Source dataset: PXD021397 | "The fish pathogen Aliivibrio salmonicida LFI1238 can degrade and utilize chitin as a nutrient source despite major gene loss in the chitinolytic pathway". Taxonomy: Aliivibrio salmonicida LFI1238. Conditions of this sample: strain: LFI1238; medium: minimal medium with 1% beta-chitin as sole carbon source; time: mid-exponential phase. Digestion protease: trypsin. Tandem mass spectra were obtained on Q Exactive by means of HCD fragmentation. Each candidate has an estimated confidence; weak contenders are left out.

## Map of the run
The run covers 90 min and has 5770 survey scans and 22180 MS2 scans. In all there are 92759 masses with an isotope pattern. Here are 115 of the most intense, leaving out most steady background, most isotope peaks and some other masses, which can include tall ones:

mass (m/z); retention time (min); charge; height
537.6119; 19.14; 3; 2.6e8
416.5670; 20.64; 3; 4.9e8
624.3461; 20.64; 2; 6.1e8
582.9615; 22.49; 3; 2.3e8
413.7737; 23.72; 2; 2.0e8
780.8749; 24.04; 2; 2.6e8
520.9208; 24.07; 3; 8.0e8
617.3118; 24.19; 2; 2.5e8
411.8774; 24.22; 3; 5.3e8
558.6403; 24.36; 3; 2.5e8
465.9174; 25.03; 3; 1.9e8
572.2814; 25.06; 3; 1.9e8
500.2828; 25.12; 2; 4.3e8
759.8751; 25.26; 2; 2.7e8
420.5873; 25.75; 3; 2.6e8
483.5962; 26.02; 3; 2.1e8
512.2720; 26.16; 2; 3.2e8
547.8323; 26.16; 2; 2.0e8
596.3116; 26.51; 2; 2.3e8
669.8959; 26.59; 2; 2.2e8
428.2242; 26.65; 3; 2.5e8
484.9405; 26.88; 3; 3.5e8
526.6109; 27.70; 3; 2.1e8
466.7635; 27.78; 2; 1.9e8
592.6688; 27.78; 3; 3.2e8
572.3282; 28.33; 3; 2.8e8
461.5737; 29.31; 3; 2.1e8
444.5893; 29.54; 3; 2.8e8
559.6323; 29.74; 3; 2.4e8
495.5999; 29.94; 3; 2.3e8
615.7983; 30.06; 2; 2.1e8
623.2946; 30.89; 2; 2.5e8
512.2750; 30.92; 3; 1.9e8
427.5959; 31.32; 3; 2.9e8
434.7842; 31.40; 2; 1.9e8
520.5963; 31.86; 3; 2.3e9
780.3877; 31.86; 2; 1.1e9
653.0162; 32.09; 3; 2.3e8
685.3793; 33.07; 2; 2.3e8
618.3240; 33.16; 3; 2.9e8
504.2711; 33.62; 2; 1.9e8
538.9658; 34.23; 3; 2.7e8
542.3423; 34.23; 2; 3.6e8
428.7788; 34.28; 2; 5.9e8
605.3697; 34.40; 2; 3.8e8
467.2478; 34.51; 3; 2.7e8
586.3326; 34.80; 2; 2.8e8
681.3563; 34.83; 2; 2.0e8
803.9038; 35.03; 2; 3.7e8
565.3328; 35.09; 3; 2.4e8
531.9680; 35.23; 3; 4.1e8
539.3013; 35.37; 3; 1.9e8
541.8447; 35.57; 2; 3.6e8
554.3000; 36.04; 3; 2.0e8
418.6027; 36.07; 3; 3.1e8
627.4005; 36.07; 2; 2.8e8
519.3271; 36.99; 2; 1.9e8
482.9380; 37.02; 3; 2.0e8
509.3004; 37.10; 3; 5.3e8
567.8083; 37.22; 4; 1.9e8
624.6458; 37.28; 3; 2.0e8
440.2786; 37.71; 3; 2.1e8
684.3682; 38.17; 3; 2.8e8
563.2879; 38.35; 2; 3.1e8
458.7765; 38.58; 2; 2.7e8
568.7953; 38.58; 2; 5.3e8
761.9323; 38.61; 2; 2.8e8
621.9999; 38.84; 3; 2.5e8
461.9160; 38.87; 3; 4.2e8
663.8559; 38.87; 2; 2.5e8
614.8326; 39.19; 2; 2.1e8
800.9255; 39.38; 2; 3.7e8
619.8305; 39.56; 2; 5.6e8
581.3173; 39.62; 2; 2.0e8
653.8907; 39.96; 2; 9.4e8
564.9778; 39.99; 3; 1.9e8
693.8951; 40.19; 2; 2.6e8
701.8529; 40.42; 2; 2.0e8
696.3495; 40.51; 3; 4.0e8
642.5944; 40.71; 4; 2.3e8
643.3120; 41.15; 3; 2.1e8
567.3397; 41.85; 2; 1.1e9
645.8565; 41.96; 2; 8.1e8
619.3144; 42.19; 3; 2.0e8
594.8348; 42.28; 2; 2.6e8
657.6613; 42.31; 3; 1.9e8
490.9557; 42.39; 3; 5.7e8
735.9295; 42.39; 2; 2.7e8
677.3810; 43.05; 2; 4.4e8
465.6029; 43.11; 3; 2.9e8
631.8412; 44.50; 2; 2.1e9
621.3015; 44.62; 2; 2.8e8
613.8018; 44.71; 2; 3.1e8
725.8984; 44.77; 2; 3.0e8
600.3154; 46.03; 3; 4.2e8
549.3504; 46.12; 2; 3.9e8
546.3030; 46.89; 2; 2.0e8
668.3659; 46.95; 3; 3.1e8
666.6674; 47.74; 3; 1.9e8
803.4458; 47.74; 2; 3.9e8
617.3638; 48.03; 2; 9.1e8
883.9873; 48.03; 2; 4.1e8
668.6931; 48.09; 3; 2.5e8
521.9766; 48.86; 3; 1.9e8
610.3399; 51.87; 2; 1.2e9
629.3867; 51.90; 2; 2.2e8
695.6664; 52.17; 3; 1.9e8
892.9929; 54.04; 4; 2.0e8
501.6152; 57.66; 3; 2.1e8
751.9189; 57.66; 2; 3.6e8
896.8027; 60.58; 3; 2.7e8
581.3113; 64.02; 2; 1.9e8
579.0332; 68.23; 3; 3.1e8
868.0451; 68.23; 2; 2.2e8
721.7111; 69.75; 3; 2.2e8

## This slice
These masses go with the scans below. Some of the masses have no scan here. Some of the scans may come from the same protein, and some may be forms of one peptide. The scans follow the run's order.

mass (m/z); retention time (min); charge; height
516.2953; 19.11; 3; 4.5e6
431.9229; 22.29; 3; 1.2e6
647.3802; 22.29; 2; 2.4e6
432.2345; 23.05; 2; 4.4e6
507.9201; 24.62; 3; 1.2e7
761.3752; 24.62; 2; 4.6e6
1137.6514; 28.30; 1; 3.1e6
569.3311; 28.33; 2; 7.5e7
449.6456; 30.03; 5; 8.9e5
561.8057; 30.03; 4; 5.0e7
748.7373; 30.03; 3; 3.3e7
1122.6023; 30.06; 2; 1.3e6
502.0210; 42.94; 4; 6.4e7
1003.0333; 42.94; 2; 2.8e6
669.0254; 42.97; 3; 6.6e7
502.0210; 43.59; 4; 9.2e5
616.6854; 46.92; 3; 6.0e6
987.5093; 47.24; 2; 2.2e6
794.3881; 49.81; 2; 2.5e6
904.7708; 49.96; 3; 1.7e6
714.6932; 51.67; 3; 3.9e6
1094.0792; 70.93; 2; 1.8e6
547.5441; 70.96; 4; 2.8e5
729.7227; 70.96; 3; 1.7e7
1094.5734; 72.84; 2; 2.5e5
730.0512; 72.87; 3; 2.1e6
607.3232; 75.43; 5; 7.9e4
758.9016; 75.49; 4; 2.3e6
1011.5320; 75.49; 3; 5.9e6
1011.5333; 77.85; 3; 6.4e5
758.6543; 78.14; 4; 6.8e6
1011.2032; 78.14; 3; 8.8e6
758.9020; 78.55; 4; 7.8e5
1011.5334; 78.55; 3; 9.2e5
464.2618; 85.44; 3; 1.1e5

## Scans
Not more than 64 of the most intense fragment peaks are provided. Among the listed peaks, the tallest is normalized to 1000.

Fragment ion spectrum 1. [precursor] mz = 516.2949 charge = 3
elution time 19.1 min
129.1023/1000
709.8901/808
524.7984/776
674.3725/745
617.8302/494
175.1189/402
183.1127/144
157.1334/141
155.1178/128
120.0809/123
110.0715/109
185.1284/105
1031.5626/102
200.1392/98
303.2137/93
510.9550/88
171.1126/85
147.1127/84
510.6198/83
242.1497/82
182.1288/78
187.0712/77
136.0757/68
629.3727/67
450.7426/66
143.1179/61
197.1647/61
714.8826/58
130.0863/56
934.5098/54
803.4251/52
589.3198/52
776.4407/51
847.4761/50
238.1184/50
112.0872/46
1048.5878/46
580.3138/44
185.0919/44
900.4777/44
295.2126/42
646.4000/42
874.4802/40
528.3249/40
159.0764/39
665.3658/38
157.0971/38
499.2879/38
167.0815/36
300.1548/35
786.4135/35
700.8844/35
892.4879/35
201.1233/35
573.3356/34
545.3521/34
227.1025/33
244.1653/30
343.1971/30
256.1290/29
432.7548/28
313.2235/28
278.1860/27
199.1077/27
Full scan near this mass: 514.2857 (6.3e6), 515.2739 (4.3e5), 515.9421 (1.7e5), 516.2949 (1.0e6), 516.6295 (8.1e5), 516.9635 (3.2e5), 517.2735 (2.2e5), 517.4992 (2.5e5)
Interpreted peaks: imm R-NH3 (112.09), imm F (120.08), int. LG-CO (143.12), int. PS-CO (157.10), int. AL-CO (157.13), int. SA (159.08), int. PS-H2O (167.08), int. LG (171.11), y1 (175.12), b2-H2O (182.13), b2-NH3 (183.11), int. PS (185.09), int. AL (185.13), int. GE (187.07), int. EP-CO (199.11), b2 (200.14), int. EP (227.10), int. PSA-H2O (238.12), int. ALG (242.15), int. PSA (256.13), b3-H2O (295.21), int. LGE (300.15), b3 (313.22), y7^2+ (432.75), b5 (499.29), precursor-NH3^3+ (510.62), precursor-NH3^3+ 13C (510.96), y9^2+ (524.80), y4-NH3 (528.32), y4 (545.35), y10-H2O^2+ (580.31), y10^2+ (589.32), y11^2+ (617.83), y5-NH3 (629.37), y5 (646.40), b7-H2O (665.37), y12^2+ (674.37), y13-H2O^2+ (700.88), y13^2+ (709.89), y6-NH3 (776.44), y7-NH3 (847.48), y8-NH3 (934.51), y9-NH3 (1031.56), y9 (1048.59)
Peptide: KALGEPSAFTTLRR - almost certain

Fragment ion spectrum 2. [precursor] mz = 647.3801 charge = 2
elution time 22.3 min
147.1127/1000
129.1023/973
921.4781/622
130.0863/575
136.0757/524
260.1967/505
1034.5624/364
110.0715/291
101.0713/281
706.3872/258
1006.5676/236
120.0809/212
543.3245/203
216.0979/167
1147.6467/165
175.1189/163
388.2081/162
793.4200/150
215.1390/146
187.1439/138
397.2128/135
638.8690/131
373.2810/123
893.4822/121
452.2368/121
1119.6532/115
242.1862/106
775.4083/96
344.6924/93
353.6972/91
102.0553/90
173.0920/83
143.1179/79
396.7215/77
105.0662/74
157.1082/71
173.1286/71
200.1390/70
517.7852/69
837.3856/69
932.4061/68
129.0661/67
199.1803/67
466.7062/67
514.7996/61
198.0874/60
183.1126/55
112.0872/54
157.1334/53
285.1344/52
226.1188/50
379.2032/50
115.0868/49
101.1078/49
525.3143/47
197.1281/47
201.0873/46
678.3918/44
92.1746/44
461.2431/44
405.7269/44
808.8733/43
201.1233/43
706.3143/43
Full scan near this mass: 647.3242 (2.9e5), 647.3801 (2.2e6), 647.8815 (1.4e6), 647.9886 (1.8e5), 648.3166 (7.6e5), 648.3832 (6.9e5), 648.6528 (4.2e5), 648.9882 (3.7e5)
Interpreted peaks: imm Q (101.07), imm K (101.11), imm R-NH3 (112.09), y1-H2O (129.10), y1-NH3 (130.09), imm Y (136.08), y1 (147.11), int. AT (173.09), int. SQ-H2O (198.09), int. SQ (216.10), y2-H2O (242.19), y2 (260.20), b6-H2O^2+ (344.69), b6^2+ (353.70), y3 (373.28), b7-H2O^2+ (388.21), b7^2+ (397.21), b8-H2O^2+ (452.24), b8^2+ (461.24), b9^2+ (517.79), b5-H2O (525.31), b5 (543.32), precursor-NH3^2+ (638.87), a6 (678.39), b6 (706.39), b7-H2O (775.41), b7 (793.42), a8 (893.48), b8 (921.48), a9 (1006.57), b9 (1034.56), a10 (1119.65), b10 (1147.65)
Peptide: RIATTYSQLLK - almost certain

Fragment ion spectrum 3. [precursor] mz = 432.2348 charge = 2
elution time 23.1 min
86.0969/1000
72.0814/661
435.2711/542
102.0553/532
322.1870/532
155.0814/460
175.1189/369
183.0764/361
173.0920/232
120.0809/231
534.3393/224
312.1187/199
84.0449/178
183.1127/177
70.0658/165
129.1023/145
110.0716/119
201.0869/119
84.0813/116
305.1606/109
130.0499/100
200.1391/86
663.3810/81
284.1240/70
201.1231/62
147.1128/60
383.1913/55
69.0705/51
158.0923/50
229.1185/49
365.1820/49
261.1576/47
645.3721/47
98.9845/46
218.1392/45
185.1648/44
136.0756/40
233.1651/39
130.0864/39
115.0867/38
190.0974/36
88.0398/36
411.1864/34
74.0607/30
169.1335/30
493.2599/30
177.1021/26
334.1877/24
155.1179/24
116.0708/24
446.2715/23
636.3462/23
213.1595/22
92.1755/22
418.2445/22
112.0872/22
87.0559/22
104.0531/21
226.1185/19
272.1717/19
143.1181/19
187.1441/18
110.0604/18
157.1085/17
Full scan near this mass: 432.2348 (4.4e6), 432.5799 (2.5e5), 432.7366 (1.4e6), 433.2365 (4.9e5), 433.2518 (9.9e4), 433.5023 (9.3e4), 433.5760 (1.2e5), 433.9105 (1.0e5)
Interpreted peaks: imm V (72.08), imm E-H2O (84.04), imm L/I (86.10), a1 (102.06), imm R-NH3 (112.09), imm F (120.08), y1-H2O (157.11), y1-NH3 (158.09), a2 (173.09), y1 (175.12), b2-H2O (183.08), int. VI-CO (185.16), b2 (201.09), int. EV-CO (201.12), int. VI (213.16), int. EV (229.12), int. IF-CO (233.17), int. IF (261.16), y2-NH3 (305.16), b3-H2O (312.12), y2 (322.19), b4-H2O (411.19), y3-NH3 (418.24), y3 (435.27), y4 (534.34), y5-H2O (645.37), y5 (663.38)
Peptide: EAEVIFR - almost certain

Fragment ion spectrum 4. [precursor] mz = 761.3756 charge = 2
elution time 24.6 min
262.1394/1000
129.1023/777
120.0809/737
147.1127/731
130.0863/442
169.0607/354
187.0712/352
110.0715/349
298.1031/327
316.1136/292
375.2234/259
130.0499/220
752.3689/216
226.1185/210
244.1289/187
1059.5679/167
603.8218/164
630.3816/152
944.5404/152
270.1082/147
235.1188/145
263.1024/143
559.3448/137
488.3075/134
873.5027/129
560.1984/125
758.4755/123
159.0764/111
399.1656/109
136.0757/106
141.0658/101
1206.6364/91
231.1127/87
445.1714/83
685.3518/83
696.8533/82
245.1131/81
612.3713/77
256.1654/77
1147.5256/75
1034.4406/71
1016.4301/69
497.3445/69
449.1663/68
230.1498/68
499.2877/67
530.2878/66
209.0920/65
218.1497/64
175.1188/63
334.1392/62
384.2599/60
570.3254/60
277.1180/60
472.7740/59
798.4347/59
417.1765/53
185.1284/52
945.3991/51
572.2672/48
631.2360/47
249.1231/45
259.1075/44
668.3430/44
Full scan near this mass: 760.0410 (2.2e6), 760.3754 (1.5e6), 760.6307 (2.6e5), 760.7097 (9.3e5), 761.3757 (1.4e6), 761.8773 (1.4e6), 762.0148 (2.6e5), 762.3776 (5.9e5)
Interpreted peaks: imm F (120.08), y1-H2O (129.10), y1-NH3 (130.09), y1 (147.11), a2 (159.08), b2-H2O (169.06), int. AL (185.13), b2 (187.07), y2-H2O (244.13), y2-NH3 (245.11), int. EF-CO (249.12), int. AAL (256.17), int. EF-H2O (259.11), y2 (262.14), int. FD (263.10), int. EF (277.12), b3-H2O (298.10), b3 (316.11), int. GEF (334.14), y3 (375.22), int. KAAL (384.26), b4-H2O (445.17), int. GEFD (449.17), y9^2+ (472.77), y4 (488.31), y10^2+ (530.29), y5 (559.34), b5-H2O (560.20), y11^2+ (603.82), y6-H2O (612.37), y6 (630.38), b6-H2O (631.24), y12^2+ (668.34), y13^2+ (696.85), precursor-H2O^2+ (752.37), y7 (758.48), y8 (873.50), y9 (944.54), b9-H2O (945.40), b10-H2O (1016.43), b10 (1034.44), y10 (1059.57), b11 (1147.53), y11 (1206.64)
Peptide: EGEFDADKAALIDK - almost certain

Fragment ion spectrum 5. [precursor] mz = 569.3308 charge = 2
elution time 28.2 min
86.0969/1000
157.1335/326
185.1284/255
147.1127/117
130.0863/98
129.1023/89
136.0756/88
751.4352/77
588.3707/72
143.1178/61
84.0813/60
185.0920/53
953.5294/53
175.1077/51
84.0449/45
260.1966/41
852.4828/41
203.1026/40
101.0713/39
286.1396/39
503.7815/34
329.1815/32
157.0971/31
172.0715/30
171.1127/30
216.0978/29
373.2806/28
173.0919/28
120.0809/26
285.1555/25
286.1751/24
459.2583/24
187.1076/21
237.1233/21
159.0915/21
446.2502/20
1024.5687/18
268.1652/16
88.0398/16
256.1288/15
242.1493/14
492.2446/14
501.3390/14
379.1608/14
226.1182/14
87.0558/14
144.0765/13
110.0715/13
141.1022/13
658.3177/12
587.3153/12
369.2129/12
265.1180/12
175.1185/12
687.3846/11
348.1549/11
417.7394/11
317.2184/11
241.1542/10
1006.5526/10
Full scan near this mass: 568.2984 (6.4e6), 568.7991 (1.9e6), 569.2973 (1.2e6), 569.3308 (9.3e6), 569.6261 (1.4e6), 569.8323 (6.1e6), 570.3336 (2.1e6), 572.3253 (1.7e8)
Against scan 2, the neutral mass is about 156.10 Da lighter. Recurring here: scan 2's y1, y2 and y3.
Interpreted peaks: imm Q-NH3 (84.04), imm K-NH3 (84.08), imm L/I (86.10), imm Q (101.07), y1-H2O (129.10), y1-NH3 (130.09), imm Y (136.08), y1 (147.11), a2 (157.13), int. AT (173.09), int. TT-CO (175.11), int. TT-H2O (185.09), b2 (185.13), int. TT (203.10), int. SQ (216.10), int. TY-CO (237.12), int. QL (242.15), y2 (260.20), int. TY (265.12), b3-H2O (268.17), b3 (286.18), int. SQL (329.18), b4-H2O (369.21), y3 (373.28), int. YSQ (379.16), y7-H2O^2+ (417.74), int. YSQL (492.24), y4 (501.34), y9-H2O^2+ (503.78), y5 (588.37), y6 (751.44), y7 (852.48), y8 (953.53), y9-H2O (1006.55), y9 (1024.57)
Peptide: IATTYSQLLK - almost certain

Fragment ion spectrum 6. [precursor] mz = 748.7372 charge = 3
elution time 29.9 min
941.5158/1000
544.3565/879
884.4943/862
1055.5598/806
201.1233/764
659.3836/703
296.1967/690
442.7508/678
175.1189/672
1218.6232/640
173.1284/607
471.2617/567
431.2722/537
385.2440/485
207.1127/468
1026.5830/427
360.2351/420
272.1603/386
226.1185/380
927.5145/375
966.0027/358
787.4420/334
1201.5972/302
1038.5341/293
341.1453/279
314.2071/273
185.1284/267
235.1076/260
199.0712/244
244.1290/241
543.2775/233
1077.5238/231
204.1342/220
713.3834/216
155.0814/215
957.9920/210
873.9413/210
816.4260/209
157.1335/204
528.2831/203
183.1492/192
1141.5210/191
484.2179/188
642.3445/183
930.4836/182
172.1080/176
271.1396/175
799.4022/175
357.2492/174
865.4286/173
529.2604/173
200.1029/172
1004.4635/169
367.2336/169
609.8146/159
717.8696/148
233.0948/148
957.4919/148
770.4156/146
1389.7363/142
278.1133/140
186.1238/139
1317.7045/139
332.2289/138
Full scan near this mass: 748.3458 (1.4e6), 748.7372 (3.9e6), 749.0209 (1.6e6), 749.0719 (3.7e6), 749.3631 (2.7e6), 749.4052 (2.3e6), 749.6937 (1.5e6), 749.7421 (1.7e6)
Interpreted peaks: int. GP (155.08), int. IA-CO (157.13), y3-NH3^2+ (172.11), a2 (173.13), y1 (175.12), int. IA (185.13), int. GK (186.12), b2 (201.12), int. PQ (226.12), int. DK (244.13), int. SIA (272.16), int. YN (278.11), b3-H2O (296.20), b3 (314.21), int. PQD (341.15), a4 (357.25), y3 (360.24), b4-H2O (367.23), b4 (385.24), y4 (431.27), y8^2+ (442.75), y9^2+ (471.26), y10^2+ (528.28), y5 (544.36), y11^2+ (609.81), y6 (659.38), y7-NH3 (770.42), y7 (787.44), y15^2+ (816.43), y16-NH3^2+ (865.43), y16^2+ (873.94), y8 (884.49), b9 (927.51), y17^2+ (930.48), y9 (941.52), y18-NH3^2+ (957.49), y18-NH3^2+ 13C (957.99), y18^2+ (966.00), b10 (1026.58), y10-NH3 (1038.53), y10 (1055.56), y11-NH3 (1201.60), y11 (1218.62)
Peptide: LSIAIDKDAVYNGPQDLAGKR - almost certain

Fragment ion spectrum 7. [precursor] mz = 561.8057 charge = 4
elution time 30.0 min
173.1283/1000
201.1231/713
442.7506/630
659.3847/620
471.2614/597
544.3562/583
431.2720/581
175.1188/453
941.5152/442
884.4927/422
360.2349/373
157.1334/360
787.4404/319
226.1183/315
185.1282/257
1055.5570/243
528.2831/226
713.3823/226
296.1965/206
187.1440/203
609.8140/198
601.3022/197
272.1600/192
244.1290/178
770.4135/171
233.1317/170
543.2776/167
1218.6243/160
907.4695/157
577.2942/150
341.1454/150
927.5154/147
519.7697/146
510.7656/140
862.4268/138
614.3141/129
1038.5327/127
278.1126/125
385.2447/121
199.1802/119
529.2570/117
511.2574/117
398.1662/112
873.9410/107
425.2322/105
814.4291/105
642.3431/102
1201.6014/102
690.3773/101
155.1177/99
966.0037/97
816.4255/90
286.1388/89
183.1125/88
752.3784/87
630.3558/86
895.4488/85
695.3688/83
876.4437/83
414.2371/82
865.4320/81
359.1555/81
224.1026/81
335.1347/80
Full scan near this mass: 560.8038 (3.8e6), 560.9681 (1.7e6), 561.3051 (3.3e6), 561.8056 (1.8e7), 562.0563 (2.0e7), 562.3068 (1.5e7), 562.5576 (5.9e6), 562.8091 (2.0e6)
Same neutral mass as scan 6, at another charge and at about the same time. Recurring here: scan 6's y9^2+, y10, y10^2+, y11, y11^2+, y15^2+, y16^2+ and y18^2+.
Interpreted peaks: int. IA-CO (157.13), a2 (173.13), y1 (175.12), b2-H2O (183.11), int. IA (185.13), b2 (201.12), int. PQ (226.12), int. DK (244.13), int. SIA (272.16), int. YN (278.11), int. DAV (286.14), b3-H2O (296.20), int. YNG (335.13), int. PQD (341.15), int. DKD (359.16), y3 (360.23), b4 (385.24), int. GPQD (398.17), int. KDAV (414.24), y4 (431.27), y8^2+ (442.75), y9^2+ (471.26), y10-NH3^2+ (519.77), y10^2+ (528.28), y5 (544.36), y11-NH3^2+ (601.30), y11^2+ (609.81), y6 (659.38), y14^2+ (752.38), y7-NH3 (770.41), y7 (787.44), y15^2+ (816.43), y16-NH3^2+ (865.43), y16^2+ (873.94), y8 (884.49), b17^2+ (907.47), b9 (927.52), y9 (941.52), y18^2+ (966.00), y10-NH3 (1038.53), y10 (1055.56), y11-NH3 (1201.60), y11 (1218.62)
Peptide: LSIAIDKDAVYNGPQDLAGKR - almost certain

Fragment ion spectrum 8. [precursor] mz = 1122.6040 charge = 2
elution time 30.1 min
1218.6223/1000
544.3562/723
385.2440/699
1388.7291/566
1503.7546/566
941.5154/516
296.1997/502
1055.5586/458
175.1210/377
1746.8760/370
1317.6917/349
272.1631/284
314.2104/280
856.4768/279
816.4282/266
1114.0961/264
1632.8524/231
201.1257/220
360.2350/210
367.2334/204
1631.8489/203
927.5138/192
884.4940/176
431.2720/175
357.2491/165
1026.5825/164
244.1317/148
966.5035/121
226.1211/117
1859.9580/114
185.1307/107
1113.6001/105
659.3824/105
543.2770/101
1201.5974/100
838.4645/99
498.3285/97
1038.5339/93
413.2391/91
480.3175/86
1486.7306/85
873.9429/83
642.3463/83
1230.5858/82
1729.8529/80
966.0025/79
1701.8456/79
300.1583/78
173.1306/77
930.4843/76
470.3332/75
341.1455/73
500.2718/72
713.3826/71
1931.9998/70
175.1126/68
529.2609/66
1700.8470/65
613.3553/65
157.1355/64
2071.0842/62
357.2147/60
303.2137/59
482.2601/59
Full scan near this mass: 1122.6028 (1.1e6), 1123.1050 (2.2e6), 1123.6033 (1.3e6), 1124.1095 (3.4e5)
Same neutral mass as scan 7, in a different charge state and at about the same time. The peaks in common include scan 7's y6, y8, y9, y10, y11, y15^2+, y16^2+ and y18^2+.
Interpreted peaks: a2 (173.13), y1 (175.12), b2 (201.13), b3-H2O (296.20), y2 (303.21), b3 (314.21), int. PQD (341.15), int. IDK (357.21), a4 (357.25), y3 (360.24), b4-H2O (367.23), b4 (385.24), int. IAID (413.24), y4 (431.27), a5 (470.33), b5-H2O (480.32), b5 (498.33), y5 (544.36), b6 (613.36), y6 (659.38), y15^2+ (816.43), b8-H2O (838.46), b8 (856.48), y16^2+ (873.94), y8 (884.49), b9 (927.51), y17^2+ (930.48), y9 (941.52), y18^2+ (966.00), y18^2+ 13C (966.50), b10 (1026.58), y10-NH3 (1038.53), y10 (1055.56), precursor-H2O^2+ (1113.60), precursor-NH3^2+ (1114.10), y11-NH3 (1201.60), y11 (1218.62), y12 (1317.69), y13 (1388.73), y14-NH3 (1486.73), y14 (1503.75), y15 (1631.85), y15 13C (1632.85), b16 (1700.85), b16 13C (1701.85), y16-NH3 (1729.85), y16 (1746.88), y17 (1859.96)
Peptide: LSIAIDKDAVYNGPQDLAGKR - almost certain

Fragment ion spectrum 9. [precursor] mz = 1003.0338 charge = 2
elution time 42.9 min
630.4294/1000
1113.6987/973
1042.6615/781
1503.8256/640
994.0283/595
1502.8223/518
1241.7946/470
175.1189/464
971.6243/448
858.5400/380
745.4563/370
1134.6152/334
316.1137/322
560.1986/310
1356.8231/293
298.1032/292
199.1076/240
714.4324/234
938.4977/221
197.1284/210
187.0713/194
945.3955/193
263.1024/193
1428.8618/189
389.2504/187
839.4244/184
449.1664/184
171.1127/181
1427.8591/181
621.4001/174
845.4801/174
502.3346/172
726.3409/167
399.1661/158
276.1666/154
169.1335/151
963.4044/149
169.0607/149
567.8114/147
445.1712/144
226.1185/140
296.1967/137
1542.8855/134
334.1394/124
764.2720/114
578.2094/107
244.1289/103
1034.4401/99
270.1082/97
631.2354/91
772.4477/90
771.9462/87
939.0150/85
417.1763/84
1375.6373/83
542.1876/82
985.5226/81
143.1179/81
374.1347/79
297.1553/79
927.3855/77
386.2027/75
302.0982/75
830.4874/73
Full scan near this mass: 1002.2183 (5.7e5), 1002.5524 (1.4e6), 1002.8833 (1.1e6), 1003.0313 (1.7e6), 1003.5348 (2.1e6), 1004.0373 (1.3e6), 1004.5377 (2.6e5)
Relative to scan 4, this peptide measures about 483.32 Da heavier. Shared peaks include scan 4's b2, b3 and b10. Shifted by that mass: that scan's y1 to 630.43 (y5 here), y2 to 745.46 (y6 here), y3 to 858.54 (y7 here), y4 to 971.62 (y8 here), y5 to 1042.66 (y9 here).
Interpreted peaks: b2-H2O (169.06), y1 (175.12), b2 (187.07), int. DK (244.13), int. FD (263.10), y2 (276.17), b3-H2O (298.10), int. DAD (302.10), b3 (316.11), int. GEF (334.14), int. ADKA (386.20), y3 (389.25), b4-H2O (445.17), int. GEFD (449.17), y4 (502.33), b5-H2O (560.20), b5 (578.21), y11^2+ (621.40), y5 (630.43), b6-H2O (631.24), y13^2+ (714.43), y6 (745.46), b7 (764.27), y14^2+ (771.95), y14^2+ 13C (772.45), y15^2+ (845.48), y7 (858.54), b9-H2O (945.40), b9 (963.40), y8 (971.62), precursor-H2O^2+ (994.03), b10 (1034.44), y9 (1042.66), y10 (1113.70), y11 (1241.79), y12 (1356.82), b13 (1375.64), y13 (1427.86), y13 13C (1428.86), y14 (1542.89)
Peptide: EGEFDADKAALIDKLLTR - almost certain

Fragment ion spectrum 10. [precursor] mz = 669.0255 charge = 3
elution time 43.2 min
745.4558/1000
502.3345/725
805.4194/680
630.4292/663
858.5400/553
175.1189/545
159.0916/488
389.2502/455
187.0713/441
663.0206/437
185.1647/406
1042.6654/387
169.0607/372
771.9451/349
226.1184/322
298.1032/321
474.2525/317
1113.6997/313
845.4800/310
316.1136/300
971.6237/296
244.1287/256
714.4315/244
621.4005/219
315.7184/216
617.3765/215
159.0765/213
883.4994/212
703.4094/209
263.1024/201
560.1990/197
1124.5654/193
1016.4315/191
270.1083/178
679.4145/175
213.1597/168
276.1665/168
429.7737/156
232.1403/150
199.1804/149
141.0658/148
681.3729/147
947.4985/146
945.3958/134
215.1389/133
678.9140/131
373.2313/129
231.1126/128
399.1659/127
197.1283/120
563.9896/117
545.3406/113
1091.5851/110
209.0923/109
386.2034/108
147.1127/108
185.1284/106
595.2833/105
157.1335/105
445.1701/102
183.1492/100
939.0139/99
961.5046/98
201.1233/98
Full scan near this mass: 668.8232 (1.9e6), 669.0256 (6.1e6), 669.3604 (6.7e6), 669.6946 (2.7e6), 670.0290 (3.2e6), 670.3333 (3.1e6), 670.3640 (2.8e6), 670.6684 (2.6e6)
Same neutral mass as scan 9, at another charge and at about the same time. Shared peaks include that scan's y7, y8, y9, y10, y11^2+, y13^2+, y14^2+ and y15^2+.
Interpreted peaks: int. AL-CO (157.13), a2 (159.08), b2-H2O (169.06), y1 (175.12), int. AL (185.13), b2 (187.07), int. LT-H2O (197.13), int. LT (215.14), int. DK (244.13), int. FD (263.10), y2 (276.17), b3-H2O (298.10), y5^2+ (315.72), b3 (316.11), y6^2+ (373.23), int. ADKA (386.20), y3 (389.25), y7^2+ (429.77), b4-H2O (445.17), y4 (502.33), b5-H2O (560.20), y15^3+ (563.99), y11^2+ (621.40), y5 (630.43), precursor-H2O^3+ (663.02), y12^2+ (678.91), y12^2+ 13C (679.41), y13^2+ (714.43), y6 (745.46), y14^2+ (771.95), y15^2+ (845.48), y7 (858.54), b9-H2O (945.40), y8 (971.62), b10-H2O (1016.43), y9 (1042.67), y10 (1113.70)
Peptide: EGEFDADKAALIDKLLTR - almost certain

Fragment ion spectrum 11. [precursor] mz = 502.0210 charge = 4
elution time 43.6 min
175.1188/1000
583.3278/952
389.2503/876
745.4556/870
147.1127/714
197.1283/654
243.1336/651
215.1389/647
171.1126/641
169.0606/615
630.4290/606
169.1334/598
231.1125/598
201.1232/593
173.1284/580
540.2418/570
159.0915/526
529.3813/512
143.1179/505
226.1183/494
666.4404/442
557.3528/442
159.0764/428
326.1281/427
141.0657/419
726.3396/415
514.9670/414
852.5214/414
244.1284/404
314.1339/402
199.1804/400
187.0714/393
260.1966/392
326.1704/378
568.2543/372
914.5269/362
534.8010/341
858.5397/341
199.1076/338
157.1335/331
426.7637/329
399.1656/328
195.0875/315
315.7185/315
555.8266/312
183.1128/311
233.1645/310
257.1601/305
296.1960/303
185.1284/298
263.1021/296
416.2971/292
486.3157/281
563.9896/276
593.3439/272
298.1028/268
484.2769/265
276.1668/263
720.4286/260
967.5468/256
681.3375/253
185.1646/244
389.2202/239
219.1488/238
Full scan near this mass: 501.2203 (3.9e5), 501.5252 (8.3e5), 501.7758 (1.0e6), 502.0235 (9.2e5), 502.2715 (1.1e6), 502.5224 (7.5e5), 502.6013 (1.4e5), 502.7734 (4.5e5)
The same neutral mass as scan 10, in a different charge state and at about the same time. The peaks in common include that scan's y1, y2, y3, y5, y5^2+, y6, y7 and y15^3+.
Interpreted peaks: a2 (159.08), b2-H2O (169.06), y1 (175.12), b2 (187.07), y2 (276.17), b3-H2O (298.10), y5^2+ (315.72), y3 (389.25), y8^2+ (486.32), y14^3+ (514.97), y10^2+ (557.35), y15^3+ (563.99), y5 (630.43), y6 (745.46), y7 (858.54)
Peptide: EGEFDADKAALIDKLLTR - almost certain

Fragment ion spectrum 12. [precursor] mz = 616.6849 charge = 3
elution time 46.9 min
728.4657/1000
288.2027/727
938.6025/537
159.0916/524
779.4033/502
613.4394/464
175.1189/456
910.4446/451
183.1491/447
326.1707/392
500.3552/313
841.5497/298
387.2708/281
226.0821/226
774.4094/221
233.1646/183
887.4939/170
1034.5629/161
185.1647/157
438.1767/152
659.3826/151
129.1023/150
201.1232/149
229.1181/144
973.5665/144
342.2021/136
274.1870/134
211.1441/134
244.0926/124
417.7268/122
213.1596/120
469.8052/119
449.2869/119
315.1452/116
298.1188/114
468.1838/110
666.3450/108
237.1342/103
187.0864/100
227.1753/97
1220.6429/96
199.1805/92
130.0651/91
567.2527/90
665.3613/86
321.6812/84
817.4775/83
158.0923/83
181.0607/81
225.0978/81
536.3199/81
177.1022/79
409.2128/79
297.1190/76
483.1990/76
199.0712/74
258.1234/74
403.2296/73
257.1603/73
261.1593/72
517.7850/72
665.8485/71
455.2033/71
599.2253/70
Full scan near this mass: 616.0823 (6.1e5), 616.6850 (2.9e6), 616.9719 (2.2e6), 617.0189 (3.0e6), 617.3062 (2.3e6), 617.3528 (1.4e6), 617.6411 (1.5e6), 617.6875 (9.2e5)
Interpreted peaks: y1-NH3 (158.09), y1 (175.12), int. PI-CO (183.15), a2 (185.16), int. LL-CO (199.18), int. ID-CO (201.12), int. PI (211.14), b2 (213.16), int. HS (225.10), int. LL (227.18), int. ID (229.12), int. VH (237.13), y2-NH3 (257.16), y2 (274.19), int. PID (326.17), int. IDL (342.20), y3 (387.27), b4 (449.29), int. HSEN (468.18), y8^2+ (469.81), y4 (500.36), b5 (536.32), y5 (613.44), b6 (665.36), b12-H2O^2+ (665.85), b12-H2O^2+ 13C (666.35), y6 (728.47), b7 (779.40), y7 (841.55), b8 (910.44), y8 (938.60)
Peptide: LVVHSENMPIDLLLVR - almost certain
Likely interfering peptide: ENAWQWFIDQKDLR (3+), giving b2 (244.09), y2 (288.20), y3 (403.23), y5 (659.38), y6 (774.41), y7 (887.49), y8 (1034.56), y9 (1220.64)

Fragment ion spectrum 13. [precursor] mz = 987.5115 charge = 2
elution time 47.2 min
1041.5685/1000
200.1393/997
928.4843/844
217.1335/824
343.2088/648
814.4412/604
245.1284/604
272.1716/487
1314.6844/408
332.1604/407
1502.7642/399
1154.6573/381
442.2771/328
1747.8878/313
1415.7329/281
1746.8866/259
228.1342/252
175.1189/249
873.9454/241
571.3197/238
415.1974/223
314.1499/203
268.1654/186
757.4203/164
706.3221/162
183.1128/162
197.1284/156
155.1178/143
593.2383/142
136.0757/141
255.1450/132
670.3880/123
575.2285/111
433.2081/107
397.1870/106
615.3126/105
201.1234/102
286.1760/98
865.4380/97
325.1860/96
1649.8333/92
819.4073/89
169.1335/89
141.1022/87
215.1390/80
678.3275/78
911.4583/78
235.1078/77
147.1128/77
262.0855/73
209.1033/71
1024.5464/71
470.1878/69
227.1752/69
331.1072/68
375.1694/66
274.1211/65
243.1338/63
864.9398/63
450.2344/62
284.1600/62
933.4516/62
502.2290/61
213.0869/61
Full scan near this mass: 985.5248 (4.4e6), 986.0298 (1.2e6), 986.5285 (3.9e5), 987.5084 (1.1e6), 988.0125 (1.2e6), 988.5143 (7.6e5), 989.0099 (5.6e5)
Interpreted peaks: y1 (175.12), a2 (200.14), int. PF-CO (217.13), int. IL (227.18), b2 (228.13), int. FS (235.11), int. PF (245.13), y2-NH3 (255.15), int. TC[+57.0215] (262.09), int. VAP (268.17), y2 (272.17), int. C[+57.0215]I (274.12), int. PFS-H2O (314.15), b3 (325.19), int. PFS (332.16), y3 (343.21), int. TC[+57.0215]I (375.17), int. PFST (433.21), y4 (442.28), y5 (571.32), int. PFSTC[+57.0215] (593.24), y6 (670.39), int. PFSTC[+57.0215]I (706.32), y7 (757.42), y8 (814.44), y16-H2O^2+ (864.94), y16-NH3^2+ (865.44), y16^2+ (873.95), y9-NH3 (911.46), y9 (928.48), b8 (933.45), y10-NH3 (1024.55), y10 (1041.57), y11 (1154.66), y12 (1314.68), y13 (1415.73), y14 (1502.76), y15 (1649.83), y16 (1746.89), y16 13C (1747.89)
Peptide: NIPFSTC[+57.0215]ILNGSVEVAPR - almost certain

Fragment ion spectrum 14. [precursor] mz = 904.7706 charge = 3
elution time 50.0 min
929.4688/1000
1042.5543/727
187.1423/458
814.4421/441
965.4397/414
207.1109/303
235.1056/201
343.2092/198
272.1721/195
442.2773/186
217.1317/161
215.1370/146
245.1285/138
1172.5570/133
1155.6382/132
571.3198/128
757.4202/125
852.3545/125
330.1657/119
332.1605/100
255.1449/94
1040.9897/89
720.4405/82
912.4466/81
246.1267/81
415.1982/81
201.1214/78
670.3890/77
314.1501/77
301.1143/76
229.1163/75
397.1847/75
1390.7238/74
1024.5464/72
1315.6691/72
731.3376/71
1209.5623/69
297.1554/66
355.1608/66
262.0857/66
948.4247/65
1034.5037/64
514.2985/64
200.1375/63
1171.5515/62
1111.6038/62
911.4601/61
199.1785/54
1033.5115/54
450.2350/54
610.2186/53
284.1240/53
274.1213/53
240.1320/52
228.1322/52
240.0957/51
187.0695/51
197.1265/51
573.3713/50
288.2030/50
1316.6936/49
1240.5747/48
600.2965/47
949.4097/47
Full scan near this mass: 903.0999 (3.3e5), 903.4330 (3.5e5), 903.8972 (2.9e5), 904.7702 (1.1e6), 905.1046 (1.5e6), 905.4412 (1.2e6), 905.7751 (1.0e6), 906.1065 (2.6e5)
Against scan 13, the neutral mass is about 738.28 Da heavier. The peaks in common include that scan's y2, y3, y4, y5, y6, y7 and y8.
Interpreted peaks: int. NI-CO (200.14), int. LN[+0.9840]-CO (201.12), a2 (207.11), int. PF-CO (217.13), int. NI (228.13), int. LN[+0.9840] (229.12), b2 (235.11), int. PF (245.13), int. C[+57.0215]I-CO (246.13), y2-NH3 (255.14), int. TC[+57.0215] (262.09), y2 (272.17), int. C[+57.0215]I (274.12), int. PFS-H2O (314.15), int. PFS (332.16), y3 (343.21), y4 (442.28), y5 (571.32), b5 (610.22), y6 (670.39), y7 (757.42), y8 (814.44), b7 (852.35), y9-H2O (911.46), y9-NH3 (912.45), y9 (929.47), b8 (965.44), y10-H2O (1024.55), y10 (1042.55), y11 (1155.64), b10 (1209.56), y12 (1315.67)
Peptide: SFMDEKNIPFSTC[+57.0215]ILN[+0.9840]GSVEVAPR - almost certain

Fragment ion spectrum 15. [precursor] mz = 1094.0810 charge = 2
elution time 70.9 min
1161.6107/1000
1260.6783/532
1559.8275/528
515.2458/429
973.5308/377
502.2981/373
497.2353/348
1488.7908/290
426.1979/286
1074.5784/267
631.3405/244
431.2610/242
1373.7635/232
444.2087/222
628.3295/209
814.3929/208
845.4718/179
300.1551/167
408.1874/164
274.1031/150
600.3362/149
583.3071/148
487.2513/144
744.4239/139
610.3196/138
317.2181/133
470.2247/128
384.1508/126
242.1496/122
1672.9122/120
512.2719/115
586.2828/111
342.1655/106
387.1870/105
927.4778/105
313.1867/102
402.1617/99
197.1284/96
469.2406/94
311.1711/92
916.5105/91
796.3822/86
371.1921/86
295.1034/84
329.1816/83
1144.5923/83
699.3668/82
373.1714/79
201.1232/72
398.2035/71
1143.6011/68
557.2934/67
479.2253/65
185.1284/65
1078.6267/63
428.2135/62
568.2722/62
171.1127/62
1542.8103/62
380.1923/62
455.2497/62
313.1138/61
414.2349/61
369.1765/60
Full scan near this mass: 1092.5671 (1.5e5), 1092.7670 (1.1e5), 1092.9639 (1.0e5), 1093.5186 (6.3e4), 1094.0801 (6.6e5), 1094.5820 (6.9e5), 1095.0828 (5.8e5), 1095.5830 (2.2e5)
Interpreted peaks: int. GL (171.11), int. AI (185.13), int. LS (201.12), b3 (242.15), int. SDA (274.10), int. DAI (300.16), b4-H2O (311.17), y3 (317.22), b4 (329.18), int. DAIA (371.19), int. GLSD (373.17), int. LSDA (387.19), y4-NH3 (414.23), b5-H2O (426.20), int. LEAN (428.21), y4 (431.26), b5 (444.21), a6 (487.25), b6-H2O (497.24), y5 (502.30), b6 (515.25), a7 (600.34), b7-H2O (610.32), b7 (628.33), y6 (631.34), b8 (699.37), y7 (744.42), b9-H2O (796.38), b9 (814.39), y8 (845.47), y9 (916.51), b10 (927.48), y10 (973.53), y11 (1074.58), y12-H2O (1143.60), y12-NH3 (1144.59), y12 (1161.61), y13 (1260.68), y14 (1373.76), y15 (1488.79), y16-NH3 (1542.81), y16 (1559.83), y17 (1672.91)
Peptide: AGLSDAIADLVSTGATLEANGLK - almost certain

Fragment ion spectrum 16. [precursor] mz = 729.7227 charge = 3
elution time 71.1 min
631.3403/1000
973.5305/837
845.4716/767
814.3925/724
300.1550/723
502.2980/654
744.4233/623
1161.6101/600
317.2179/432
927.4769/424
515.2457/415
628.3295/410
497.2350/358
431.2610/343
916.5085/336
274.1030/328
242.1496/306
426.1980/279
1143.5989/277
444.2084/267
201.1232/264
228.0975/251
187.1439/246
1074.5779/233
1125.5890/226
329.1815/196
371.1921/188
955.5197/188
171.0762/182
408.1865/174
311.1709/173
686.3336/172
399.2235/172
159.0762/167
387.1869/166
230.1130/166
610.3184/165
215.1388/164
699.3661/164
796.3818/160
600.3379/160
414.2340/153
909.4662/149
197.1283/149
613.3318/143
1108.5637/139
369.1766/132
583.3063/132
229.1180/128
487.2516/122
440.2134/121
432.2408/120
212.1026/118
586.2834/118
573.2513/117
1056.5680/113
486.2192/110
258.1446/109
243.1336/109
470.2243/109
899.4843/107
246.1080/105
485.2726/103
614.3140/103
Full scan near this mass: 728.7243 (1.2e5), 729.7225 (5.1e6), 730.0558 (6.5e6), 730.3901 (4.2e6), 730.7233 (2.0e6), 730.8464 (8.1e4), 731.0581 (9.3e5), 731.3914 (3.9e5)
Same neutral mass as scan 15, in a different charge state and at about the same time. The peaks in common include scan 15's y5, y6, y7, y8, y9, y10, y11 and y12.
Interpreted peaks: int. TG (159.08), int. TL-CO (187.14), int. TL-H2O (197.13), int. LS (201.12), int. TGA-H2O (212.10), int. TL (215.14), int. STG-H2O (228.10), int. DL (229.12), int. TGA (230.11), b3 (242.15), int. LE (243.13), int. STG (246.11), int. GLS (258.14), int. SDA (274.10), int. DAI (300.16), b4-H2O (311.17), y3 (317.22), b4 (329.18), int. DAIA (371.19), int. LSDA (387.19), int. ADLV (399.22), y4-NH3 (414.23), b5-H2O (426.20), y4 (431.26), b5 (444.21), y5-NH3 (485.27), a6 (487.25), b6-H2O (497.24), y5 (502.30), b6 (515.25), a7 (600.34), b7-H2O (610.32), y6-H2O (613.33), y6-NH3 (614.31), b7 (628.33), y6 (631.34), b8 (699.37), y7 (744.42), b9-H2O (796.38), b9 (814.39), y8 (845.47), y9-NH3 (899.48), b10-H2O (909.47), y9 (916.51), b10 (927.48), y10-H2O (955.52), y10 (973.53), y11-H2O (1056.57), y11 (1074.58), y12-H2O (1143.60), y12 (1161.61)
Peptide: AGLSDAIADLVSTGATLEANGLK - almost certain

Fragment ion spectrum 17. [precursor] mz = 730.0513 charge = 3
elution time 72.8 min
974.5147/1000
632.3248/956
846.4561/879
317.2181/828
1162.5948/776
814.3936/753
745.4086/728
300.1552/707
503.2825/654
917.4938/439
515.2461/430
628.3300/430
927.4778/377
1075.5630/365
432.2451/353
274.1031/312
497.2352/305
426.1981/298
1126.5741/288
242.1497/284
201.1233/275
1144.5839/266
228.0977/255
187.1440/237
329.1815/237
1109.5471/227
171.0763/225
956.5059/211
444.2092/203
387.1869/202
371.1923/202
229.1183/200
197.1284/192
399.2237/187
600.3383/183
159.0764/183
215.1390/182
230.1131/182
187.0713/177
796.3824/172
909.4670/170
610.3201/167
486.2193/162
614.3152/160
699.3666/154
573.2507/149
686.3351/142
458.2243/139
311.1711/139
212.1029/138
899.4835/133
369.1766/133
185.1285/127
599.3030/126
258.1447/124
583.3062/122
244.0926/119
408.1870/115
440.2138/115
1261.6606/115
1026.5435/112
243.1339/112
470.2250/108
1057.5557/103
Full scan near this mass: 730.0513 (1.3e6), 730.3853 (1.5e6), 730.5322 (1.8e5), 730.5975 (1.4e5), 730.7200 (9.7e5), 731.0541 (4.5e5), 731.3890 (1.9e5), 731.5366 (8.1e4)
Compared with scan 15, this peptide measures about 0.98 Da heavier. Shared peaks include scan 15's b4, b5, b6, b7, b8, b9, b10 and y3. Moved by the same mass: that scan's y4 to 432.25, y5 to 503.28, y6 to 632.32, y7 to 745.41, y8 to 846.46.
Interpreted peaks: int. TG (159.08), int. AI (185.13), int. DA (187.07), int. TL-CO (187.14), int. TL-H2O (197.13), int. LS (201.12), int. TGA-H2O (212.10), int. TL (215.14), int. DL (229.12), int. TGA (230.11), b3 (242.15), int. LE (243.13), int. AN[+0.9840]G (244.09), int. GLS (258.14), int. SDA (274.10), int. DAI (300.16), b4-H2O (311.17), y3 (317.22), b4 (329.18), int. DAIA (371.19), int. LSDA (387.19), int. ADLV (399.22), b5-H2O (426.20), y4 (432.25), b5 (444.21), b6-H2O (497.24), y5 (503.28), b6 (515.25), a7 (600.34), b7-H2O (610.32), y6-H2O (614.32), b7 (628.33), y6 (632.32), b8 (699.37), y7 (745.41), b9-H2O (796.38), b9 (814.39), y8 (846.46), y9-H2O (899.48), b10-H2O (909.47), y9 (917.49), b10 (927.48), y10-H2O (956.51), y10 (974.51), b11 (1026.54), y11-H2O (1057.56), y11 (1075.56), y12-H2O (1144.58), y12 (1162.59), y13 (1261.66)
Peptide: AGLSDAIADLVSTGATLEAN[+0.9840]GLK - almost certain

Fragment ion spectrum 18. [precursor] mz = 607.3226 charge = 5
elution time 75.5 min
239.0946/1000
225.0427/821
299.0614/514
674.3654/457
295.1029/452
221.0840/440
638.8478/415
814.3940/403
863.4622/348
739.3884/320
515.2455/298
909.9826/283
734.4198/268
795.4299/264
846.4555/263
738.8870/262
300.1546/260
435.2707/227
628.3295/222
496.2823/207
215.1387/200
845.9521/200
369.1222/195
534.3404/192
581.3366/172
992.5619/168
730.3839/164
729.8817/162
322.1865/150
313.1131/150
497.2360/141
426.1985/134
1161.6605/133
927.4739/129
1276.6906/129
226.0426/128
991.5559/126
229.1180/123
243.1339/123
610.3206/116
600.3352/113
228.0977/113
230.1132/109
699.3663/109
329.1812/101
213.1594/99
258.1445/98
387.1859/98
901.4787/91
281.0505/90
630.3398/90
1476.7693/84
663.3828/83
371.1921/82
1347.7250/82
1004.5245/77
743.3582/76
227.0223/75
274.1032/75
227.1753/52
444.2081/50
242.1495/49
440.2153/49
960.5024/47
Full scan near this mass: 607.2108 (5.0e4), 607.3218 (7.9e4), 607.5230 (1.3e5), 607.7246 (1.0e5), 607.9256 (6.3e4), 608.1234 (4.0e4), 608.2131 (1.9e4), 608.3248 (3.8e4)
Against scan 17, this peptide measures about 844.44 Da heavier. Shared peaks include scan 17's b3, b4, b5, b6, b7, b8, b9 and b10. Shifted by that mass: scan 17's y3 to 1161.66 (y10 here), y4 to 1276.69 (y11 here), y5 to 1347.73 (y12 here), y6 to 1476.77 (y13 here).
Interpreted peaks: int. LV (213.16), int. TL (215.14), int. DL (229.12), int. TGA (230.11), b3 (242.15), int. LE (243.13), int. KE (258.14), int. SDA (274.10), int. DAI (300.15), y2 (322.19), b4 (329.18), int. DAIA (371.19), int. LSDA (387.19), b5-H2O (426.20), y3 (435.27), b5 (444.21), y8^2+ (496.28), b6-H2O (497.24), b6 (515.25), y4 (534.34), y10^2+ (581.34), a7 (600.34), b7-H2O (610.32), b7 (628.33), y11-NH3^2+ (630.34), y11^2+ (638.85), y5 (663.38), y12^2+ (674.37), b8 (699.37), y13-H2O^2+ (729.88), y13-H2O^2+ 13C (730.38), y6 (734.42), y13^2+ (738.89), y13^2+ 13C (739.39), y14^2+ (795.43), b9 (814.39), y15^2+ (845.95), y15^2+ 13C (846.46), y7 (863.46), y17^2+ (909.98), b10 (927.47), y18^2+ (960.50), y8 (991.56), y10 (1161.66), y11 (1276.69), y12 (1347.73), y13 (1476.77)
Peptide: AGLSDAIADLVSTGATLEAN[+0.9840]GLKEAEVIFR - almost certain

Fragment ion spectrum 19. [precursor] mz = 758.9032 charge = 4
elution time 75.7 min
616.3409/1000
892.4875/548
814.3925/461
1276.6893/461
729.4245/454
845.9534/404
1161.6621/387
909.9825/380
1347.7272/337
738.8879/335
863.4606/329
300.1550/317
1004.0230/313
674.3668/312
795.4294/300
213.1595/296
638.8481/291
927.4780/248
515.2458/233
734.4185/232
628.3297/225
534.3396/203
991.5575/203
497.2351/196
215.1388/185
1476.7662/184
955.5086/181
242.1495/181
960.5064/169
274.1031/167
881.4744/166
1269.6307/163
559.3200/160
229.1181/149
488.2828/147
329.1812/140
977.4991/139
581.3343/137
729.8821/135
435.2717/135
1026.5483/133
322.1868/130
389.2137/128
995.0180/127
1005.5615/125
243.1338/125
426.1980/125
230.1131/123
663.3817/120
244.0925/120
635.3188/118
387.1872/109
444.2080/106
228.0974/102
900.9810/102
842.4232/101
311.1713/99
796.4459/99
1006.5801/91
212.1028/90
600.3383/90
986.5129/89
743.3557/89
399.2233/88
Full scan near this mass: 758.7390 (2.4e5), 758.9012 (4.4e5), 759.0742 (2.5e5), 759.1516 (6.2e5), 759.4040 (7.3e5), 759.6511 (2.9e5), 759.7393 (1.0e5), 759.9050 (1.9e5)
Same neutral mass as scan 18, in a different charge state and at about the same time. Shared peaks include that scan's y12, y12^2+, y13, y13^2+, y14^2+, y15^2+, y17^2+ and y18^2+.
Interpreted peaks: int. TGA-H2O (212.10), int. LV (213.16), int. TL (215.14), int. DL (229.12), int. TGA (230.11), b3 (242.15), int. LE (243.13), int. AN[+0.9840]G (244.09), int. SDA (274.10), int. DAI (300.16), b4-H2O (311.17), y2 (322.19), b4 (329.18), int. LSDA (387.19), int. ADLV (399.22), b5-H2O (426.20), y3 (435.27), b5 (444.21), b6-H2O (497.24), b6 (515.25), y4 (534.34), y10^2+ (581.33), a7 (600.34), b7 (628.33), y11^2+ (638.85), y5 (663.38), y12^2+ (674.37), y13-H2O^2+ (729.88), y6 (734.42), y13^2+ (738.89), y14^2+ (795.43), b9 (814.39), y15^2+ (845.95), y7 (863.46), y16^2+ (881.47), y17-H2O^2+ (900.98), y17^2+ (909.98), b10 (927.48), y18^2+ (960.51), y8 (991.56), y19-H2O^2+ (995.02), y19^2+ (1004.02), b11 (1026.55), y10 (1161.66), y11 (1276.69), y12 (1347.73), y13 (1476.77)
Peptide: AGLSDAIADLVSTGATLEAN[+0.9840]GLKEAEVIFR - almost certain

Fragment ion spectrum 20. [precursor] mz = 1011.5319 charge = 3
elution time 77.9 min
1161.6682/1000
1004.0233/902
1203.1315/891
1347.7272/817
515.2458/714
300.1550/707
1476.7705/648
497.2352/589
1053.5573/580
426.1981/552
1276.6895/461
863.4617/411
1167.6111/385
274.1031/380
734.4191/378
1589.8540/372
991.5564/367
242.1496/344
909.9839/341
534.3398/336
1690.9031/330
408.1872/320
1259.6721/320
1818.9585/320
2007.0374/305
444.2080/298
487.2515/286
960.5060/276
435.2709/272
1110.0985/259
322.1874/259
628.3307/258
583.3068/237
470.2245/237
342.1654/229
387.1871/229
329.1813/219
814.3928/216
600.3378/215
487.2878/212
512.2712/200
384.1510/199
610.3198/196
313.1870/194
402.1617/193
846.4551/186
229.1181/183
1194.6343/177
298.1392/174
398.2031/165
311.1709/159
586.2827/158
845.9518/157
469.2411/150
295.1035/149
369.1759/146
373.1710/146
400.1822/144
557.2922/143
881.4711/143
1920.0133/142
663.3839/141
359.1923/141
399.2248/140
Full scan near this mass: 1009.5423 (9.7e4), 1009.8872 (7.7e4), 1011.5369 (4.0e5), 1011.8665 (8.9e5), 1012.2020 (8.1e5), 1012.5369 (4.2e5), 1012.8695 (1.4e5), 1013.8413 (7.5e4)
The same neutral mass as scan 18, at another charge, but 2 min later. The peaks in common include scan 18's y8, y10, y11, y12, y13, y15^2+, y17^2+ and y18^2+.
Interpreted peaks: int. DL (229.12), b3 (242.15), int. SDA (274.10), int. DAI (300.16), b4-H2O (311.17), y2 (322.19), b4 (329.18), int. GLSD (373.17), int. LSDA (387.19), int. ADLV (399.22), b5-H2O (426.20), y3 (435.27), b5 (444.21), a6 (487.25), b6-H2O (497.24), b6 (515.25), y4 (534.34), a7 (600.34), b7-H2O (610.32), b7 (628.33), y5 (663.38), y6 (734.42), b9 (814.39), y15^2+ (845.95), y15^2+ 13C (846.46), y7 (863.46), y16^2+ (881.47), y17^2+ (909.98), y18^2+ (960.51), y8 (991.56), y19^2+ (1004.02), y20^2+ (1053.56), y21^2+ (1110.10), y10 (1161.67), y22^2+ (1167.61), y23^2+ (1203.13), y24^2+ (1259.67), y11 (1276.69), y12 (1347.73), y13 (1476.77), y14 (1589.85), y15 (1690.90), y17 (1818.96), y18 (1920.01), y19 (2007.04)
Peptide: AGLSDAIADLVSTGATLEAN[+0.9840]GLKEAEVIFR - almost certain

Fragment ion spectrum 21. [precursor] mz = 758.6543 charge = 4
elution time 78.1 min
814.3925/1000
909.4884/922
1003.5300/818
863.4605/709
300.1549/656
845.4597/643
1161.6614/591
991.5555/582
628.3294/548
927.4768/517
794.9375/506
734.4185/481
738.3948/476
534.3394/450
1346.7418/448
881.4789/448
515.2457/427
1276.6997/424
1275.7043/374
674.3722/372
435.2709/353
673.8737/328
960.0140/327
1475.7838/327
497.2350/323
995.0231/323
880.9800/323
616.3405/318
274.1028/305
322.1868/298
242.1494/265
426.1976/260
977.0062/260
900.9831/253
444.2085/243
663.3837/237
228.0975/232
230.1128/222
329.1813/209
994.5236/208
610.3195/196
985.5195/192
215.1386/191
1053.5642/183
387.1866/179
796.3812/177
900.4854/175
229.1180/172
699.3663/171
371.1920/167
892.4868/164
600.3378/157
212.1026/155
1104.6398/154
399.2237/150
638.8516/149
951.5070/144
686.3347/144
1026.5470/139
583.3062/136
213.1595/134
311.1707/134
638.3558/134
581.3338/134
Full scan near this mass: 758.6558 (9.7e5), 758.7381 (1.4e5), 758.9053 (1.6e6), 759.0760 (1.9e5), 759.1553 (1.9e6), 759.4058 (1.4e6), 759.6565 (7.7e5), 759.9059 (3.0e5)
Compared with scan 20, this peptide measures about 0.99 Da lighter. Shared peaks include that scan's y2, y3, y4, y5, y6, y7, y8 and y10. Shifted by that mass, divided by the ion's charge: that scan's y11 to 1275.70, y12 to 1346.74, y13 to 1475.78, y15^2+ to 845.46, y16^2+ to 880.98.
Interpreted peaks: int. TGA-H2O (212.10), int. LV (213.16), int. TL (215.14), int. DL (229.12), int. TGA (230.11), b3 (242.15), int. SDA (274.10), int. DAI (300.15), b4-H2O (311.17), y2 (322.19), b4 (329.18), int. DAIA (371.19), int. LSDA (387.19), int. ADLV (399.22), b5-H2O (426.20), y3 (435.27), b5 (444.21), b6-H2O (497.24), b6 (515.25), y4 (534.34), y10^2+ (581.33), a7 (600.34), b7-H2O (610.32), b7 (628.33), y11^2+ (638.36), y11^2+ 13C (638.85), y5 (663.38), y12^2+ (673.87), y12^2+ 13C (674.37), b8 (699.37), y6 (734.42), y13^2+ (738.39), y14^2+ (794.94), b9-H2O (796.38), b9 (814.39), y15^2+ (845.46), y7 (863.46), y16^2+ (880.98), y16^2+ 13C (881.48), y17-H2O^2+ (900.49), y17-NH3^2+ (900.98), y17^2+ (909.49), b10 (927.48), y18-NH3^2+ (951.51), y18^2+ (960.01), y8 (991.56), y19-H2O^2+ (994.52), y19-NH3^2+ (995.02), y19^2+ (1003.53), b11 (1026.55), y9 (1104.64), y10 (1161.66), y11 (1275.70), y11 13C (1276.70), y12 (1346.74), y13 (1475.78)
Peptide: AGLSDAIADLVSTGATLEANGLKEAEVIFR - almost certain

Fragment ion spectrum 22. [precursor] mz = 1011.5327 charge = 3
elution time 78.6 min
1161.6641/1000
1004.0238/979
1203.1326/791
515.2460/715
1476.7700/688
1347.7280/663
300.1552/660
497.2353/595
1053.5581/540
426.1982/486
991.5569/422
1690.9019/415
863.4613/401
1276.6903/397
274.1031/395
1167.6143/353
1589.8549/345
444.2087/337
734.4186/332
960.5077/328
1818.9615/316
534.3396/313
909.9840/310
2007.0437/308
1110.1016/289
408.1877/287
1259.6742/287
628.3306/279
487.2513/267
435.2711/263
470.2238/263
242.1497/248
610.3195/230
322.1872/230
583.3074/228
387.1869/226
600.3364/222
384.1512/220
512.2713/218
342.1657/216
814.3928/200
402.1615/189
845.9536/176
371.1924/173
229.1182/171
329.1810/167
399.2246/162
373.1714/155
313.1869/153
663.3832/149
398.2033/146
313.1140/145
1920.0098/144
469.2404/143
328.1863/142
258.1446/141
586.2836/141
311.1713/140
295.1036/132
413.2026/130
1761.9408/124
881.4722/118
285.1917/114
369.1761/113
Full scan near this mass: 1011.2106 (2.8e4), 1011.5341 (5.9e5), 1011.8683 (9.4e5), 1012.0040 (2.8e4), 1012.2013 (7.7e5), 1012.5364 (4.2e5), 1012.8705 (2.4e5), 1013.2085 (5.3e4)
The same neutral mass as scan 18, in a different charge state, but 3 min later. Shared peaks include scan 18's y8, y10, y11, y12, y13, y15^2+, y17^2+ and y18^2+.
Interpreted peaks: int. DL (229.12), b3 (242.15), int. KE (258.14), int. SDA (274.10), int. DAI (300.16), b4-H2O (311.17), y2 (322.19), int. DLV (328.19), b4 (329.18), int. DAIA (371.19), int. GLSD (373.17), int. LSDA (387.19), int. ADLV (399.22), b5-H2O (426.20), y3 (435.27), b5 (444.21), a6 (487.25), b6-H2O (497.24), b6 (515.25), y4 (534.34), a7 (600.34), b7-H2O (610.32), b7 (628.33), y5 (663.38), y6 (734.42), b9 (814.39), y15^2+ (845.95), y7 (863.46), y16^2+ (881.47), y17^2+ (909.98), y18^2+ (960.51), y8 (991.56), y19^2+ (1004.02), y20^2+ (1053.56), y21^2+ (1110.10), y10 (1161.66), y22^2+ (1167.61), y23^2+ (1203.13), y24^2+ (1259.67), y11 (1276.69), y12 (1347.73), y13 (1476.77), y14 (1589.85), y15 (1690.90), y16 (1761.94), y17 (1818.96), y18 (1920.01), y19 (2007.04)
Peptide: AGLSDAIADLVSTGATLEAN[+0.9840]GLKEAEVIFR - almost certain

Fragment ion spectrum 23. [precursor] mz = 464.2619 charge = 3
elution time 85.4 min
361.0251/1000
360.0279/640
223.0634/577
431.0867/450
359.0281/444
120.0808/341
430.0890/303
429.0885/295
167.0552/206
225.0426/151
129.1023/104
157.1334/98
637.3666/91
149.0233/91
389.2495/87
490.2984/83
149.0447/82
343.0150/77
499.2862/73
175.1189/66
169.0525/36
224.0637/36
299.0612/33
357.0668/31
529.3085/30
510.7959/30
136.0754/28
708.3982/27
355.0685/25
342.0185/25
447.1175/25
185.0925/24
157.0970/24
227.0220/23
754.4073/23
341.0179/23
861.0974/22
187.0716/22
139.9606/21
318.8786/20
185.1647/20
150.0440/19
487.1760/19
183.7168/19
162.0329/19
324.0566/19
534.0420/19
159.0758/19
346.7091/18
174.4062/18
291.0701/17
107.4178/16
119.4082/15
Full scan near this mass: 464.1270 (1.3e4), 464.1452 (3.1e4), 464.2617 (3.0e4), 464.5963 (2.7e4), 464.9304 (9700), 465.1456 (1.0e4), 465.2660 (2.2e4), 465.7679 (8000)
Compared with scan 1, the neutral mass is about 156.10 Da lighter. Recurring here: scan 1's b5 and y1. Shifted by that mass: scan 1's y4 to 389.25 (y3 here), y5 to 490.30 (y4 here).
Interpreted peaks: imm F (120.08), y1 (175.12), y3 (389.25), y4 (490.30), b5 (499.29), y5 (637.37), y6 (708.40), b8 (754.41)
Peptide: KALGEPSAFTTLR - highly likely

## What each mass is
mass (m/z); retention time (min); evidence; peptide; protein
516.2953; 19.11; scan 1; KALGEPSAFTTLRR; hisG
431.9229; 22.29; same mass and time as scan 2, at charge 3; RIATTYSQLLK; hisG
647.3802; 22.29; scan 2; RIATTYSQLLK; hisG
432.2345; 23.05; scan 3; EAEVIFR; hisG
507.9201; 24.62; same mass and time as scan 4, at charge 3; EGEFDADKAALIDK; hisG
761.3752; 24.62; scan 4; EGEFDADKAALIDK; hisG
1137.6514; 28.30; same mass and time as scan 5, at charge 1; IATTYSQLLK; hisG
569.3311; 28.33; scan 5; IATTYSQLLK; hisG
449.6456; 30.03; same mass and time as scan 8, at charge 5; LSIAIDKDAVYNGPQDLAGKR; hisG
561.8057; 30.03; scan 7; LSIAIDKDAVYNGPQDLAGKR; hisG
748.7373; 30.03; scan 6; LSIAIDKDAVYNGPQDLAGKR; hisG
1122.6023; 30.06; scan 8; LSIAIDKDAVYNGPQDLAGKR; hisG
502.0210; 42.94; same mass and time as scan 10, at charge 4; EGEFDADKAALIDKLLTR; hisG
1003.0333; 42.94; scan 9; EGEFDADKAALIDKLLTR; hisG
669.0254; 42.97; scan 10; EGEFDADKAALIDKLLTR; hisG
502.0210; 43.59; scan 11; EGEFDADKAALIDKLLTR; hisG
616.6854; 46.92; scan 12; LVVHSENMPIDLLLVR; hisG
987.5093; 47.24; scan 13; NIPFSTC[+57.0215]ILNGSVEVAPR; hisG
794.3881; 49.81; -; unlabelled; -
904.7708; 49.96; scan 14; SFMDEKNIPFSTC[+57.0215]ILN[+0.9840]GSVEVAPR; hisG
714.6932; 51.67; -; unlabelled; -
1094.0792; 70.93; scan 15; AGLSDAIADLVSTGATLEANGLK; hisG
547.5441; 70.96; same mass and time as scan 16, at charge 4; AGLSDAIADLVSTGATLEANGLK; hisG
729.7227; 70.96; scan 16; AGLSDAIADLVSTGATLEANGLK; hisG
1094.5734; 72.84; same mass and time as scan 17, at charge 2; AGLSDAIADLVSTGATLEAN[+0.9840]GLK; hisG
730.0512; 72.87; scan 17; AGLSDAIADLVSTGATLEAN[+0.9840]GLK; hisG
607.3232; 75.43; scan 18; AGLSDAIADLVSTGATLEAN[+0.9840]GLKEAEVIFR; hisG
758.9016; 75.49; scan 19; AGLSDAIADLVSTGATLEAN[+0.9840]GLKEAEVIFR; hisG
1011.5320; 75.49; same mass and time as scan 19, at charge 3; AGLSDAIADLVSTGATLEAN[+0.9840]GLKEAEVIFR; hisG
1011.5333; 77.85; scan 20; AGLSDAIADLVSTGATLEAN[+0.9840]GLKEAEVIFR; hisG
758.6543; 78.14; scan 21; AGLSDAIADLVSTGATLEANGLKEAEVIFR; hisG
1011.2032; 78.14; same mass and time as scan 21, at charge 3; AGLSDAIADLVSTGATLEANGLKEAEVIFR; hisG
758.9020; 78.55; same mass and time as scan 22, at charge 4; AGLSDAIADLVSTGATLEAN[+0.9840]GLKEAEVIFR; hisG
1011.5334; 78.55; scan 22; AGLSDAIADLVSTGATLEAN[+0.9840]GLKEAEVIFR; hisG
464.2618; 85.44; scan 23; KALGEPSAFTTLR; hisG

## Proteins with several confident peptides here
- Scans 1, 2, 3, 4, 5, 6, 7, 8, 9, 10, 11, 12, 13, 14, 15, 16, 17, 18, 19, 20, 21, 22 and 23: 13 peptides of ATP phosphoribosyltransferase (hisG, B6EJ87). These scans cover residues 38-53, 84-97, 105-189 and 198-215 of its 298 residues.